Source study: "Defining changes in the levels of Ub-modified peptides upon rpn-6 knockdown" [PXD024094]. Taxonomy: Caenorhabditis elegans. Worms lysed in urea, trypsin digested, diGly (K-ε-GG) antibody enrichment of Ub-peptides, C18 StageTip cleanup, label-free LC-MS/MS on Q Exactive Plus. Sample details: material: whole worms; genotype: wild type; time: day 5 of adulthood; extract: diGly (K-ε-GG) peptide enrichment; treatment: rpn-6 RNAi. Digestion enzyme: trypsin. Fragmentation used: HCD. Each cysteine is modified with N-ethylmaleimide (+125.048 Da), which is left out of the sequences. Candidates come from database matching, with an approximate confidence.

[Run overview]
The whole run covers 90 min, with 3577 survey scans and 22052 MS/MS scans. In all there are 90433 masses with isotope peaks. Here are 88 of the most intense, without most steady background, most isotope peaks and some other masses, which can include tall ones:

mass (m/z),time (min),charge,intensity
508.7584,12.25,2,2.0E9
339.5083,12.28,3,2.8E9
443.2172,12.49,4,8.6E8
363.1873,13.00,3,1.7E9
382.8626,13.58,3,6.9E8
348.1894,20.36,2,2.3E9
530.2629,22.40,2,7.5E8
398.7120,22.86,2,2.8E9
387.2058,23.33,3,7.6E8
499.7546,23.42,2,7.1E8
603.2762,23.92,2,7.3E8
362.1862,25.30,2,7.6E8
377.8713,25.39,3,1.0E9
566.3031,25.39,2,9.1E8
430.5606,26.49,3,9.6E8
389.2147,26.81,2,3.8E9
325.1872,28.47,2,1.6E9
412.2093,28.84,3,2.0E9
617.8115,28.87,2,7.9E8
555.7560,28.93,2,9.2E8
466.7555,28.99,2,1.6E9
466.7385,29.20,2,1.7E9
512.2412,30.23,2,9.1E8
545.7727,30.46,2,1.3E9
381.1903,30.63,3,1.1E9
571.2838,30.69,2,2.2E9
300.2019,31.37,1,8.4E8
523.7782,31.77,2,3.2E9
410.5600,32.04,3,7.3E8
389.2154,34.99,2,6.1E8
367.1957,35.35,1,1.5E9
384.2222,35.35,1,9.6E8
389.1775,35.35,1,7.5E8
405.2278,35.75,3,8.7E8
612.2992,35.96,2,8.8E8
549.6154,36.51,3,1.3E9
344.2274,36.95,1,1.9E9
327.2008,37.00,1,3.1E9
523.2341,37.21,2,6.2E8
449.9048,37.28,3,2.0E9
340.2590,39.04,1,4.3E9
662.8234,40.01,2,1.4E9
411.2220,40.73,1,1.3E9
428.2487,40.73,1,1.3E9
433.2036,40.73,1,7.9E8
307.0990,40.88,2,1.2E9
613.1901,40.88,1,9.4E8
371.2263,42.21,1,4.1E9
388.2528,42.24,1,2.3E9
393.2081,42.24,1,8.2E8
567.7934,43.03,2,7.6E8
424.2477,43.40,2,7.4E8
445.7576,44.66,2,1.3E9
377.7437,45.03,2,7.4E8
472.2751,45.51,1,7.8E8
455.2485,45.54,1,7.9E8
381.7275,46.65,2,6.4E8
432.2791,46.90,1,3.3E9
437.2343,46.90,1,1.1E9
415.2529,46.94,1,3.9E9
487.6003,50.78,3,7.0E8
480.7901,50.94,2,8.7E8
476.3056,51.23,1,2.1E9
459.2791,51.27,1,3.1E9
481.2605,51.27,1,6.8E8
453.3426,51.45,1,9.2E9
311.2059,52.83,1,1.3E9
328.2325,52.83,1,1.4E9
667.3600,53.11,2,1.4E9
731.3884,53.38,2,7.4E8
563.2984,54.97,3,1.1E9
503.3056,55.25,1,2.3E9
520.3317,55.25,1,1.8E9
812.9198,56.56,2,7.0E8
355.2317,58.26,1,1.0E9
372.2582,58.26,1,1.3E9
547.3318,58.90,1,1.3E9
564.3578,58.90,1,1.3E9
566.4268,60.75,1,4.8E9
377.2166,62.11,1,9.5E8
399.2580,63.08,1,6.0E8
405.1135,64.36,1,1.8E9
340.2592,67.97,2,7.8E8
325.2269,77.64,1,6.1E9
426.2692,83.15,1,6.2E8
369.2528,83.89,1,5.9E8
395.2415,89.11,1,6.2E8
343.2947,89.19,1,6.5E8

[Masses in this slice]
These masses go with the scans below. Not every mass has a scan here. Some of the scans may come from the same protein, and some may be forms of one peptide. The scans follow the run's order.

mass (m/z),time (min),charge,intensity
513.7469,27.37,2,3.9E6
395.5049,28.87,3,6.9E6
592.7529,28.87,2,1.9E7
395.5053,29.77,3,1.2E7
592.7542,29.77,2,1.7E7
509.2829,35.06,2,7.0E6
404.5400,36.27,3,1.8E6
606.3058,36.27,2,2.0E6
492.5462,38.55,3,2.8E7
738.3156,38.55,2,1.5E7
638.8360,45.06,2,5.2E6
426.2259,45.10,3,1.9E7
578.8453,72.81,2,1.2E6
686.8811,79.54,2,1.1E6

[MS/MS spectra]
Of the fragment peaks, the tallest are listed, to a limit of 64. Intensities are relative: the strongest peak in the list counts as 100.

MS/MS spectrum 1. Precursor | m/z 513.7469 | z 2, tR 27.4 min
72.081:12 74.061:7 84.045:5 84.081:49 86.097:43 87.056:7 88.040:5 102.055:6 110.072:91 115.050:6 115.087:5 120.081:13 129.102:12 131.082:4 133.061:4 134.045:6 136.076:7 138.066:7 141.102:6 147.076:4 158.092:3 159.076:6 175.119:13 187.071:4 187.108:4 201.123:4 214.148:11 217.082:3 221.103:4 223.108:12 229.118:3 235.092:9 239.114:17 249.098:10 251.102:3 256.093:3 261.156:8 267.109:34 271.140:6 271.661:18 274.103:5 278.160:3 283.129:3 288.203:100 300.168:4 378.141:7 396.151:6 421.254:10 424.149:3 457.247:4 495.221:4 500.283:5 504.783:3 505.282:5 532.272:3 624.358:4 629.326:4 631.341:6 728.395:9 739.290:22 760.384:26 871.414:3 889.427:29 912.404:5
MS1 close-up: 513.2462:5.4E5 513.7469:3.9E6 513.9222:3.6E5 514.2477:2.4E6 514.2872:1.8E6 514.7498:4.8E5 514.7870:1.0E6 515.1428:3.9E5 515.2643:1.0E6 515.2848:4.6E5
Top hit: HEEVEDLR (0.99)
Marked peaks:
72.081 12 Imm-V
74.061 7 ?
84.045 5 Imm-E-H2O
84.081 49 ?
86.097 43 Imm-L/I
87.056 7 ?
88.040 5 Imm-D
102.055 6 Imm-E
110.072 91 Imm-H
115.050 6 ?
115.087 5 ?
120.081 13 ?
129.102 12 ?
131.082 4 ?
133.061 4 ?
134.045 6 ?
136.076 7 ?
138.066 7 ?
141.102 6 ?
147.076 4 ?
158.092 3 y1-NH3
159.076 6 ?
175.119 13 y1
187.071 4 ?
187.108 4 ?
201.123 4 EV-CO internal
214.148 11 ?
217.082 3 ?
221.103 4 ?
223.108 12 ?
229.118 3 EV internal
235.092 9 ?
239.114 17 a2
249.098 10 b2-H2O
251.102 3 ?
256.093 3 ?
261.156 8 ?
267.109 34 b2
271.140 6 ?
271.661 18 ?
274.103 5 ?
278.160 3 ?
283.129 3 ?
288.203 100 y2
300.168 4 ?
378.141 7 b3-H2O
396.151 6 b3
421.254 10 ?
424.149 3 ?
457.247 4 ?
495.221 4 b4
500.283 5 ?
504.783 3 ?
505.282 5 ?
532.272 3 y4
624.358 4 ?
629.326 4 ?
631.341 6 y5
728.395 9 ?
739.290 22 b6
760.384 26 y6
871.414 3 y7-H2O
889.427 29 y7
912.404 5 ?

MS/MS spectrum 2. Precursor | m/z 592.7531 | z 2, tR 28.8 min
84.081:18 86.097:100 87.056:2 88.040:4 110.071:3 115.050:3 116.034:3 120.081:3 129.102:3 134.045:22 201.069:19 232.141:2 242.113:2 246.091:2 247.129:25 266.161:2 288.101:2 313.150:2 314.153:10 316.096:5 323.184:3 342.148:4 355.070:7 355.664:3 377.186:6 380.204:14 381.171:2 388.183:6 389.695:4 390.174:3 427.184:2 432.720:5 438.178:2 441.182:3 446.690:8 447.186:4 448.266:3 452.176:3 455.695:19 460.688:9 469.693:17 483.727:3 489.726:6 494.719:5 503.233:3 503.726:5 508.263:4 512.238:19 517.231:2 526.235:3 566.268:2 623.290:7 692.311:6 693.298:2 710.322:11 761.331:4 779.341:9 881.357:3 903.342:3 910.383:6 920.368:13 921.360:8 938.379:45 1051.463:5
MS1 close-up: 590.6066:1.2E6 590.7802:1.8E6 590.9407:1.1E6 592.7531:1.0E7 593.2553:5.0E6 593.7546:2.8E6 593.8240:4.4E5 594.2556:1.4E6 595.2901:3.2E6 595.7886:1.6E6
Top hit: K[GG]HQDSCLD (0.99)
Marked peaks:
84.081 18 ?
86.097 100 Imm-L/I
87.056 2 ?
88.040 4 Imm-D
110.071 3 Imm-H
115.050 3 ?
116.034 3 y1-H2O
120.081 3 ?
129.102 3 ?
134.045 22 y1
201.069 19 ?
232.141 2 ?
242.113 2 ?
246.091 2 ?
247.129 25 y2
266.161 2 ?
288.101 2 SC-CO internal
313.150 2 ?
314.153 10 CL-CO internal
316.096 5 SC internal
323.184 3 ?
342.148 4 CL internal
355.070 7 ?
355.664 3 b5 2+
377.186 6 ?
380.204 14 b2
381.171 2 ?
388.183 6 ?
389.695 4 ?
390.174 3 ?
427.184 2 ?
432.720 5 ?
438.178 2 ?
441.182 3 ?
446.690 8 ?
447.186 4 ?
448.266 3 ?
452.176 3 ?
455.695 19 ?
460.688 9 b6-H2O 2+
469.693 17 b6 2+
483.727 3 ?
489.726 6 ?
494.719 5 ?
503.233 3 ?
503.726 5 ?
508.263 4 b3
512.238 19 ?
517.231 2 b7-H2O 2+
526.235 3 b7 2+
566.268 2 ?
623.290 7 b4
692.311 6 b5-H2O
693.298 2 b5-NH3
710.322 11 b5
761.331 4 ?
779.341 9 ?
881.357 3 ?
903.342 3 ?
910.383 6 a6
920.368 13 b6-H2O
921.360 8 b6-NH3
938.379 45 b6
1051.463 5 b7

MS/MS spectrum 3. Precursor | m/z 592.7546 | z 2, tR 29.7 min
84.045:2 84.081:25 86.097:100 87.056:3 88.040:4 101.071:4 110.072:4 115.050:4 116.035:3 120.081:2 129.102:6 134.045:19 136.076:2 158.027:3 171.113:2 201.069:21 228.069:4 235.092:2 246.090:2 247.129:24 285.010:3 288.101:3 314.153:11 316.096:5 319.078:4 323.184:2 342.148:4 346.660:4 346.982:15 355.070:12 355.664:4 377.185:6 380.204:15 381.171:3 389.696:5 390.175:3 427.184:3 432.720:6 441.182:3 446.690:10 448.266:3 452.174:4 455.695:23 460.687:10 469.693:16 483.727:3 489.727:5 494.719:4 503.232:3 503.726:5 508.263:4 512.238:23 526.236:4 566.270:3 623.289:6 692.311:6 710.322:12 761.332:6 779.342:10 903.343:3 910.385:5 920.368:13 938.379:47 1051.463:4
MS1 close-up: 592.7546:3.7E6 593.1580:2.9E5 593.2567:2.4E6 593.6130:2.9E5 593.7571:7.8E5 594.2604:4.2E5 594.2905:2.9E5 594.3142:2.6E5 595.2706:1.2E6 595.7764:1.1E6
Same precursor as scan 2. The peaks in common include scan 2's b5, b5 2+, b6, b6 2+, b7, b7 2+, y1 and y2.
Top hit: K[GG]HQDSCLD (0.99)
Marked peaks:
84.045 2 Imm-Q-NH3
84.081 25 ?
86.097 100 Imm-L/I
87.056 3 ?
88.040 4 Imm-D
101.071 4 Imm-Q
110.072 4 Imm-H
115.050 4 ?
116.035 3 y1-H2O
120.081 2 ?
129.102 6 ?
134.045 19 y1
136.076 2 ?
158.027 3 ?
171.113 2 ?
201.069 21 ?
228.069 4 ?
235.092 2 ?
246.090 2 ?
247.129 24 y2
285.010 3 ?
288.101 3 SC-CO internal
314.153 11 CL-CO internal
316.096 5 SC internal
319.078 4 ?
323.184 2 ?
342.148 4 CL internal
346.660 4 b5-H2O 2+
346.982 15 ?
355.070 12 ?
355.664 4 b5 2+
377.185 6 ?
380.204 15 b2
381.171 3 ?
389.696 5 ?
390.175 3 ?
427.184 3 ?
432.720 6 ?
441.182 3 ?
446.690 10 ?
448.266 3 ?
452.174 4 ?
455.695 23 ?
460.687 10 b6-H2O 2+
469.693 16 b6 2+
483.727 3 ?
489.727 5 ?
494.719 4 ?
503.232 3 ?
503.726 5 ?
508.263 4 b3
512.238 23 ?
526.236 4 b7 2+
566.270 3 ?
623.289 6 b4
692.311 6 b5-H2O
710.322 12 b5
761.332 6 ?
779.342 10 ?
903.343 3 ?
910.385 5 a6
920.368 13 b6-H2O
938.379 47 b6
1051.463 4 b7

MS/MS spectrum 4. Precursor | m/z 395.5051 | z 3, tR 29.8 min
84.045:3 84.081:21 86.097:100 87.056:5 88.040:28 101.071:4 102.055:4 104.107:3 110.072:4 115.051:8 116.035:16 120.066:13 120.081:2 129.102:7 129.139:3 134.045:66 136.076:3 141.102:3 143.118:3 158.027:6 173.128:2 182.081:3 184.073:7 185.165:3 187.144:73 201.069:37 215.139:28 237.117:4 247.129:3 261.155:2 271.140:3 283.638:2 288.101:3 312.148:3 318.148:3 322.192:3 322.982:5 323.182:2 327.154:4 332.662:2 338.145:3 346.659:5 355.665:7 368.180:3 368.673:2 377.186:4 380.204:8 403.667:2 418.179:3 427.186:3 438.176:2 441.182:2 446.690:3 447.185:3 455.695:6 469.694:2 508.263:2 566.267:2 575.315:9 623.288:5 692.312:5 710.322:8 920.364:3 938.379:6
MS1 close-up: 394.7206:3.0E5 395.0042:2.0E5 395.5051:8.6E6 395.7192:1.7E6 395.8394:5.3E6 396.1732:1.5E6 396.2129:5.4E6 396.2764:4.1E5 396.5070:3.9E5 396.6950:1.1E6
The same neutral mass as scan 3, in a different charge state and at about the same time. Recurring here: that scan's b3, b4, b5, b5 2+, b6, b6 2+, y1 and y2.
Top hit: K[GG]HQDSCLD (0.99)
Marked peaks:
84.045 3 Imm-Q-NH3
84.081 21 ?
86.097 100 Imm-L/I
87.056 5 ?
88.040 28 Imm-D
101.071 4 Imm-Q
102.055 4 ?
104.107 3 ?
110.072 4 Imm-H
115.051 8 ?
116.035 16 y1-H2O
120.066 13 ?
120.081 2 ?
129.102 7 ?
129.139 3 ?
134.045 66 y1
136.076 3 ?
141.102 3 ?
143.118 3 ?
158.027 6 ?
173.128 2 ?
182.081 3 ?
184.073 7 ?
185.165 3 ?
187.144 73 ?
201.069 37 ?
215.139 28 ?
237.117 4 ?
247.129 3 y2
261.155 2 ?
271.140 3 ?
283.638 2 ?
288.101 3 ?
312.148 3 b4 2+
318.148 3 ?
322.192 3 ?
322.982 5 ?
323.182 2 ?
327.154 4 ?
332.662 2 ?
338.145 3 ?
346.659 5 b5-H2O 2+
355.665 7 b5 2+
368.180 3 ?
368.673 2 ?
377.186 4 ?
380.204 8 b2
403.667 2 ?
418.179 3 ?
427.186 3 ?
438.176 2 ?
441.182 2 ?
446.690 3 ?
447.185 3 ?
455.695 6 ?
469.694 2 b6 2+
508.263 2 b3
566.267 2 ?
575.315 9 ?
623.288 5 b4
692.312 5 b5-H2O
710.322 8 b5
920.364 3 b6-H2O
938.379 6 b6

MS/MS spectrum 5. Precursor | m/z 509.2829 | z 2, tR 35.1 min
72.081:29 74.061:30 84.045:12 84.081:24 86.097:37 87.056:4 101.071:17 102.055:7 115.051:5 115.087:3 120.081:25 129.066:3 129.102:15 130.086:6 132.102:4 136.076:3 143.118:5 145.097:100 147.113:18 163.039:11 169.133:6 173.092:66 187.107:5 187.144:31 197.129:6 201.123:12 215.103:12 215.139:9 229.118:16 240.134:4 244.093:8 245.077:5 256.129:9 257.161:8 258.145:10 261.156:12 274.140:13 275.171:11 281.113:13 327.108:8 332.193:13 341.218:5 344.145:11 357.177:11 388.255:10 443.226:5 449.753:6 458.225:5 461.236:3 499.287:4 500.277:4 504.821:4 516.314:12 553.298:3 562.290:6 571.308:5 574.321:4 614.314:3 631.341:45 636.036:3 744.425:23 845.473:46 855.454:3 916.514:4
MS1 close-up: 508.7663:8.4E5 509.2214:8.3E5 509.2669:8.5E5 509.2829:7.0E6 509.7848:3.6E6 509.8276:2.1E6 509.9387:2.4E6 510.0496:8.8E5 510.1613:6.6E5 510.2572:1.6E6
Top hit: TATIDQLQK (0.99)
Marked peaks:
72.081 29 ?
74.061 30 a1
84.045 12 Imm-Q-NH3
84.081 24 Imm-K-NH3
86.097 37 Imm-L/I
87.056 4 ?
101.071 17 Imm-Q
102.055 7 ?
115.051 5 ?
115.087 3 ?
120.081 25 ?
129.066 3 ?
129.102 15 y1-H2O
130.086 6 y1-NH3
132.102 4 ?
136.076 3 ?
143.118 5 ?
145.097 100 a2
147.113 18 y1
163.039 11 ?
169.133 6 ?
173.092 66 b2
187.107 5 ?
187.144 31 TI-CO internal
197.129 6 TI-H2O internal
201.123 12 ID-CO internal
215.103 12 ?
215.139 9 TI internal
229.118 16 ID internal
240.134 4 ?
244.093 8 DQ internal
245.077 5 ?
256.129 9 b3-H2O
257.161 8 y2-H2O
258.145 10 y2-NH3
261.156 12 ?
274.140 13 b3
275.171 11 y2
281.113 13 ?
327.108 8 ?
332.193 13 ?
341.218 5 ?
344.145 11 ?
357.177 11 IDQ internal
388.255 10 y3
443.226 5 ?
449.753 6 y8-H2O 2+
458.225 5 TIDQ internal
461.236 3 ?
499.287 4 y4-NH3
500.277 4 precursor-H2O 2+
504.821 4 ?
516.314 12 y4
553.298 3 ?
562.290 6 ?
571.308 5 ?
574.321 4 ?
614.314 3 y5-NH3
631.341 45 y5
636.036 3 ?
744.425 23 y6
845.473 46 y7
855.454 3 ?
916.514 4 y8

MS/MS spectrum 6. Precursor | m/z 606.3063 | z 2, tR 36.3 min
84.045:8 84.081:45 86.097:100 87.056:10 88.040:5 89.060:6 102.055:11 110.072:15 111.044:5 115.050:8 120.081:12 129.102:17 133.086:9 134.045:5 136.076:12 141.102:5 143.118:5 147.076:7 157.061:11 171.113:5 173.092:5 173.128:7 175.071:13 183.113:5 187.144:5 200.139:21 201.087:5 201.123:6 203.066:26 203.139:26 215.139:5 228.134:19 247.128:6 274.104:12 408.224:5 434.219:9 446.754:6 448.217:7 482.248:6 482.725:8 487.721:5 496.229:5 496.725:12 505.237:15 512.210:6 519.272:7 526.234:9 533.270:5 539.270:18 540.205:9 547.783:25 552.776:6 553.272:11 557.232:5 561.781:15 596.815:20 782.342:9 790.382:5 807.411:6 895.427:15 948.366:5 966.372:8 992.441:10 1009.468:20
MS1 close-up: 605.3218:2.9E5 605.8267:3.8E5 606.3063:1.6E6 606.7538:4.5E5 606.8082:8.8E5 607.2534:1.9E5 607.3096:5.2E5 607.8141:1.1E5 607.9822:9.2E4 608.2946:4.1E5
Top hit: SDAEHK[GG]LNLA (0.99)
Marked peaks:
84.045 8 Imm-E-H2O
84.081 45 ?
86.097 100 Imm-L/I
87.056 10 Imm-N
88.040 5 Imm-D
89.060 6 ?
102.055 11 Imm-E
110.072 15 Imm-H
111.044 5 ?
115.050 8 ?
120.081 12 ?
129.102 17 ?
133.086 9 ?
134.045 5 ?
136.076 12 ?
141.102 5 ?
143.118 5 ?
147.076 7 ?
157.061 11 ?
171.113 5 ?
173.092 5 AE-CO internal
173.128 7 ?
175.071 13 a2
183.113 5 ?
187.144 5 ?
200.139 21 LN-CO internal
201.087 5 AE internal
201.123 6 ?
203.066 26 b2
203.139 26 y2
215.139 5 ?
228.134 19 LN internal
247.128 6 ?
274.104 12 b3
408.224 5 ?
434.219 9 ?
446.754 6 ?
448.217 7 b7 2+
482.248 6 ?
482.725 8 ?
487.721 5 ?
496.229 5 b8-H2O 2+
496.725 12 b8-NH3 2+
505.237 15 b8 2+
512.210 6 a5
519.272 7 ?
526.234 9 ?
533.270 5 ?
539.270 18 ?
540.205 9 b5
547.783 25 ?
552.776 6 b9-H2O 2+
553.272 11 b9-NH3 2+
557.232 5 ?
561.781 15 b9 2+
596.815 20 ?
782.342 9 b6
790.382 5 ?
807.411 6 ?
895.427 15 b7
948.366 5 ?
966.372 8 ?
992.441 10 b8-NH3
1009.468 20 b8

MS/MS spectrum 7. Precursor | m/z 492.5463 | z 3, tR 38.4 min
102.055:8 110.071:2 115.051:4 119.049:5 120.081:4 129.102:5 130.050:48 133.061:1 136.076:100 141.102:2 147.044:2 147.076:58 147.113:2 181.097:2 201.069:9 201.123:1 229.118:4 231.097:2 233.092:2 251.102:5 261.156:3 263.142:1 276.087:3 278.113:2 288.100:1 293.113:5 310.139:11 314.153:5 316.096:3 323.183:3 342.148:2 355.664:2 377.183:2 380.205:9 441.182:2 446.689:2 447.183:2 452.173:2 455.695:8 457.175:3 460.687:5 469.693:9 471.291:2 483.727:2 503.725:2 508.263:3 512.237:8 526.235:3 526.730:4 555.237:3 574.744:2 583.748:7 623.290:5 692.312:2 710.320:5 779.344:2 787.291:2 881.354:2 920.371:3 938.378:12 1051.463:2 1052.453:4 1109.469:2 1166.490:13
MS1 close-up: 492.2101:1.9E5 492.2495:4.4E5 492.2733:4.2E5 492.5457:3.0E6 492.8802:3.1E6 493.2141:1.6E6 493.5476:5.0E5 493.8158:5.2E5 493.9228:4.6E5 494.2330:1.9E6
Compared with scan 3, this peptide measures about 291.12 Da heavier. Recurring here: scan 3's b3, b4, b5, b5 2+, b6, b6 2+, b7 and b7 2+.
Top hit: K[GG]HQDSCLDYQ (0.99)
Marked peaks:
102.055 8 ?
110.071 2 Imm-H
115.051 4 ?
119.049 5 ?
120.081 4 ?
129.102 5 ?
130.050 48 y1-NH3
133.061 1 ?
136.076 100 Imm-Y
141.102 2 ?
147.044 2 ?
147.076 58 y1
147.113 2 ?
181.097 2 ?
201.069 9 ?
201.123 1 LD-CO internal
229.118 4 LD internal
231.097 2 ?
233.092 2 ?
251.102 5 ?
261.156 3 ?
263.142 1 ?
276.087 3 ?
278.113 2 ?
288.100 1 SC-CO internal
293.113 5 y2-NH3
310.139 11 y2
314.153 5 CL-CO internal
316.096 3 SC internal
323.183 3 ?
342.148 2 CL internal
355.664 2 b5 2+
377.183 2 ?
380.205 9 b2
441.182 2 ?
446.689 2 ?
447.183 2 ?
452.173 2 ?
455.695 8 ?
457.175 3 CLD internal
460.687 5 b6-H2O 2+
469.693 9 b6 2+
471.291 2 ?
483.727 2 ?
503.725 2 ?
508.263 3 b3
512.237 8 ?
526.235 3 b7 2+
526.730 4 ?
555.237 3 ?
574.744 2 b8-H2O 2+
583.748 7 b8 2+
623.290 5 b4
692.312 2 b5-H2O
710.320 5 b5
779.344 2 ?
787.291 2 ?
881.354 2 ?
920.371 3 b6-H2O
938.378 12 b6
1051.463 2 b7
1052.453 4 ?
1109.469 2 ?
1166.490 13 b8

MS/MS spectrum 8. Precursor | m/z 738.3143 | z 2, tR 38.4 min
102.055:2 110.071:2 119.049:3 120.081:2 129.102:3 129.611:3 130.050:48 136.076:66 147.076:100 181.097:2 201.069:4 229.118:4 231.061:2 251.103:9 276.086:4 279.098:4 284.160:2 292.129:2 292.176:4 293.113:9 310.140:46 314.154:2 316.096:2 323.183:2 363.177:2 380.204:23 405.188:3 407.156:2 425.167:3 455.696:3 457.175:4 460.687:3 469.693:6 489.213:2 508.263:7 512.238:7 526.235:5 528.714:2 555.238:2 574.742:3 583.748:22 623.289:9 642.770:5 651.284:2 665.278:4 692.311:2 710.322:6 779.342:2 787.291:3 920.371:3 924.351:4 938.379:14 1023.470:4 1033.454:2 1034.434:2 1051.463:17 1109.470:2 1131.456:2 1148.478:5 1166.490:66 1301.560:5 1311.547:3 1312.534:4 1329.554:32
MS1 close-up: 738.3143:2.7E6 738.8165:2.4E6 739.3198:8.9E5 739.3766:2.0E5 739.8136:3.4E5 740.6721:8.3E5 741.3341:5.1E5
Same neutral mass as scan 7, in a different charge state and at about the same time. Shared peaks include scan 7's b6, b6 2+, b7, b7 2+, b8, b8 2+, y1 and y2.
Top hit: K[GG]HQDSCLDYQ (0.99)
Marked peaks:
102.055 2 ?
110.071 2 Imm-H
119.049 3 ?
120.081 2 ?
129.102 3 ?
129.611 3 ?
130.050 48 y1-NH3
136.076 66 Imm-Y
147.076 100 y1
181.097 2 ?
201.069 4 ?
229.118 4 LD internal
231.061 2 ?
251.103 9 DY-CO internal
276.086 4 ?
279.098 4 DY internal
284.160 2 ?
292.129 2 y2-H2O
292.176 4 ?
293.113 9 y2-NH3
310.140 46 y2
314.154 2 ?
316.096 2 SC internal
323.183 2 ?
363.177 2 b2-NH3
380.204 23 b2
405.188 3 ?
407.156 2 y3-H2O
425.167 3 y3
455.696 3 ?
457.175 4 CLD internal
460.687 3 b6-H2O 2+
469.693 6 b6 2+
489.213 2 ?
508.263 7 b3
512.238 7 ?
526.235 5 b7 2+
528.714 2 ?
555.238 2 ?
574.742 3 b8-H2O 2+
583.748 22 b8 2+
623.289 9 b4
642.770 5 ?
651.284 2 ?
665.278 4 b9 2+
692.311 2 b5-H2O
710.322 6 b5
779.342 2 ?
787.291 3 ?
920.371 3 b6-H2O
924.351 4 ?
938.379 14 b6
1023.470 4 a7
1033.454 2 b7-H2O
1034.434 2 b7-NH3
1051.463 17 b7
1109.470 2 ?
1131.456 2 ?
1148.478 5 b8-H2O
1166.490 66 b8
1301.560 5 a9
1311.547 3 b9-H2O
1312.534 4 b9-NH3
1329.554 32 b9

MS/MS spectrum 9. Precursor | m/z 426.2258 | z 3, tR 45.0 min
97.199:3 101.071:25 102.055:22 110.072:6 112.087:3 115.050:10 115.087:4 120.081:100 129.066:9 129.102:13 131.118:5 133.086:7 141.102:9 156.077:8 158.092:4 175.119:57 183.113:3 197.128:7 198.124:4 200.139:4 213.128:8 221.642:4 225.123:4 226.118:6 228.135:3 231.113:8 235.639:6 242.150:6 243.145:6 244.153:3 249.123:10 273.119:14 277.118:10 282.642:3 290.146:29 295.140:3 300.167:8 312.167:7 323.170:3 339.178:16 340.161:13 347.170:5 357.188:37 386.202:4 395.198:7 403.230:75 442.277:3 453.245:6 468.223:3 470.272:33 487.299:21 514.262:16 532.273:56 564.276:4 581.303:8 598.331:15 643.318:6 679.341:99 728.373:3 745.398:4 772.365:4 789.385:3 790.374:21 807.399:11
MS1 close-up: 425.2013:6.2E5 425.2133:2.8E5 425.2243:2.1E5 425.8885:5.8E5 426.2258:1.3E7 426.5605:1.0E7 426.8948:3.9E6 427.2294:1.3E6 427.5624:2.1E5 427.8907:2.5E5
Top hit: K[GG]NLQFEIDR (0.99)
Marked peaks:
97.199 3 ?
101.071 25 Imm-Q
102.055 22 Imm-E
110.072 6 ?
112.087 3 Imm-R-NH3
115.050 10 ?
115.087 4 ?
120.081 100 Imm-F
129.066 9 ?
129.102 13 ?
131.118 5 ?
133.086 7 ?
141.102 9 ?
156.077 8 ?
158.092 4 y1-NH3
175.119 57 y1
183.113 3 ?
197.128 7 ?
198.124 4 ?
200.139 4 NL-CO internal
213.128 8 ?
221.642 4 ?
225.123 4 ?
226.118 6 ?
228.135 3 NL internal
231.113 8 ?
235.639 6 b3 2+
242.150 6 LQ internal
243.145 6 ?
244.153 3 ?
249.123 10 FE-CO internal
273.119 14 y2-NH3
277.118 10 FE internal
282.642 3 ?
290.146 29 y2
295.140 3 ?
300.167 8 ?
312.167 7 ?
323.170 3 ?
339.178 16 b2-H2O
340.161 13 b2-NH3
347.170 5 ?
357.188 37 b2
386.202 4 y3-NH3
395.198 7 y6-H2O 2+
403.230 75 y3
442.277 3 a3
453.245 6 b3-NH3
468.223 3 ?
470.272 33 b3
487.299 21 ?
514.262 16 y4-H2O
532.273 56 y4
564.276 4 ?
581.303 8 b4-NH3
598.331 15 b4
643.318 6 ?
679.341 99 y5
728.373 3 b5-NH3
745.398 4 b5
772.365 4 ?
789.385 3 y6-H2O
790.374 21 y6-NH3
807.399 11 y6

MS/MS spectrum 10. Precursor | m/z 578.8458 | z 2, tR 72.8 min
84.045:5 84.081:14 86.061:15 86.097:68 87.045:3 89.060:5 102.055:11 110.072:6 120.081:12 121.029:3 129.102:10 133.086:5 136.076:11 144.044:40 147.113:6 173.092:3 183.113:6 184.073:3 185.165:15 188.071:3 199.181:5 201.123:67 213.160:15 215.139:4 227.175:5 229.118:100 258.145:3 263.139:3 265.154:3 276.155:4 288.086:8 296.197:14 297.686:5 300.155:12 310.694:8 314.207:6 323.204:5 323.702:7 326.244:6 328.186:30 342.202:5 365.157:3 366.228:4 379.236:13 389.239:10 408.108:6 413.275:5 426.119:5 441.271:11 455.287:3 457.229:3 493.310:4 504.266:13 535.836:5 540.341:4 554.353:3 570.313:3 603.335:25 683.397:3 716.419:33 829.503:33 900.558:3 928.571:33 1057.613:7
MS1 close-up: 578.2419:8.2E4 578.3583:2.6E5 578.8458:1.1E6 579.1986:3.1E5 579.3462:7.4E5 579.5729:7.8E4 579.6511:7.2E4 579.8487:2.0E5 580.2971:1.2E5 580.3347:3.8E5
Top hit: VEVLIVDLEK (0.99)
Marked peaks:
84.045 5 Imm-E-H2O
84.081 14 Imm-K-NH3
86.061 15 ?
86.097 68 Imm-L/I
87.045 3 ?
89.060 5 ?
102.055 11 Imm-E
110.072 6 ?
120.081 12 ?
121.029 3 ?
129.102 10 y1-H2O
133.086 5 ?
136.076 11 ?
144.044 40 ?
147.113 6 y1
173.092 3 ?
183.113 6 ?
184.073 3 ?
185.165 15 VL-CO internal
188.071 3 ?
199.181 5 LI-CO internal
201.123 67 a2
213.160 15 VL internal
215.139 4 ?
227.175 5 LI internal
229.118 100 b2
258.145 3 y2-H2O
263.139 3 ?
265.154 3 ?
276.155 4 y2
288.086 8 ?
296.197 14 ?
297.686 5 ?
300.155 12 ?
310.694 8 ?
314.207 6 ?
323.204 5 ?
323.702 7 ?
326.244 6 VLI internal
328.186 30 b3
342.202 5 EVL internal
365.157 3 ?
366.228 4 ?
379.236 13 ?
389.239 10 y3
408.108 6 ?
413.275 5 a4
426.119 5 ?
441.271 11 b4
455.287 3 EVLI internal
457.229 3 VDLE internal
493.310 4 ?
504.266 13 y4
535.836 5 ?
540.341 4 ?
554.353 3 b5
570.313 3 ?
603.335 25 y5
683.397 3 ?
716.419 33 y6
829.503 33 y7
900.558 3 ?
928.571 33 y8
1057.613 7 y9

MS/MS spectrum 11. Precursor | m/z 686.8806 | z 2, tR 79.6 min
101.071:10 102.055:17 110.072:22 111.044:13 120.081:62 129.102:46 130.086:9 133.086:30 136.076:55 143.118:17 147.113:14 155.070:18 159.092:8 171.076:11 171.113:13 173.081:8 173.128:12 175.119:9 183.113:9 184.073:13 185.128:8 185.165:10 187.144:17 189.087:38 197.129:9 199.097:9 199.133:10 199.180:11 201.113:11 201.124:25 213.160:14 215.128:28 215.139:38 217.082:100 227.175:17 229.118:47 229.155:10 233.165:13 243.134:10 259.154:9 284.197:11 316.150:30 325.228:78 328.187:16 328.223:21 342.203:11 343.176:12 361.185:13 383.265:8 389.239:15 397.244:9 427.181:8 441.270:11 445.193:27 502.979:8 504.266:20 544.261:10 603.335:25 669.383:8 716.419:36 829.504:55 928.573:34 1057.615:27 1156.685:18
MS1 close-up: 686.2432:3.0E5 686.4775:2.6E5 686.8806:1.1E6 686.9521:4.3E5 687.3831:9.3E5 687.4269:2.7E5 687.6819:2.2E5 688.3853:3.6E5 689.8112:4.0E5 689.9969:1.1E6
Against scan 10, this peptide measures about 216.07 Da heavier. Recurring here: scan 10's y1, y3, y4, y5, y6, y7, y8 and y9. Moved by the same mass: that scan's b2 to 445.19 (b4 here), b3 to 544.26 (b5 here).
Top hit: SEVEVLIVDLEK (0.99)
Marked peaks:
101.071 10 ?
102.055 17 Imm-E
110.072 22 ?
111.044 13 ?
120.081 62 ?
129.102 46 y1-H2O
130.086 9 y1-NH3
133.086 30 ?
136.076 55 ?
143.118 17 ?
147.113 14 y1
155.070 18 ?
159.092 8 ?
171.076 11 ?
171.113 13 ?
173.081 8 ?
173.128 12 ?
175.119 9 ?
183.113 9 ?
184.073 13 ?
185.128 8 ?
185.165 10 ?
187.144 17 ?
189.087 38 a2
197.129 9 ?
199.097 9 ?
199.133 10 ?
199.180 11 ?
201.113 11 ?
201.124 25 ?
213.160 14 ?
215.128 28 ?
215.139 38 ?
217.082 100 b2
227.175 17 ?
229.118 47 ?
229.155 10 ?
233.165 13 ?
243.134 10 ?
259.154 9 ?
284.197 11 ?
316.150 30 b3
325.228 78 ?
328.187 16 VEV internal
328.223 21 ?
342.203 11 EVL internal
343.176 12 ?
361.185 13 ?
383.265 8 ?
389.239 15 y3
397.244 9 ?
427.181 8 b4-H2O
441.270 11 VEVL internal
445.193 27 b4
502.979 8 ?
504.266 20 y4
544.261 10 b5
603.335 25 y5
669.383 8 ?
716.419 36 y6
829.504 55 y7
928.573 34 y8
1057.615 27 y9
1156.685 18 y10

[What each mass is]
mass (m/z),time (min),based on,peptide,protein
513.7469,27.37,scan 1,HEEVEDLR,unc-15
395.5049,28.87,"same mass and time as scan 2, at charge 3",K[GG]HQDSCLD,unc-15
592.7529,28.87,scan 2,K[GG]HQDSCLD,unc-15
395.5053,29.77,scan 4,K[GG]HQDSCLD,unc-15
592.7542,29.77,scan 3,K[GG]HQDSCLD,unc-15
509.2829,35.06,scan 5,TATIDQLQK,unc-15
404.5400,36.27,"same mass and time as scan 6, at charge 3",SDAEHK[GG]LNLA,unc-15
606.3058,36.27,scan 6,SDAEHK[GG]LNLA,unc-15
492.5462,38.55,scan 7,K[GG]HQDSCLDYQ,unc-15
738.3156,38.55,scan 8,K[GG]HQDSCLDYQ,unc-15
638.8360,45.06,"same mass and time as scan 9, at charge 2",K[GG]NLQFEIDR,unc-15
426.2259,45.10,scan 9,K[GG]NLQFEIDR,unc-15
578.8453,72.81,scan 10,VEVLIVDLEK,unc-15
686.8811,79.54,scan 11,SEVEVLIVDLEK,unc-15

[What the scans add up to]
- Scans 1, 2, 3, 4, 5, 6, 7, 8, 9, 10 and 11: 8 peptides of Paramyosin (unc-15, P10567). These scans cover residues 122-131, 159-167, 282-291, 310-317, 350-361 and 515-523 of its 872 residues.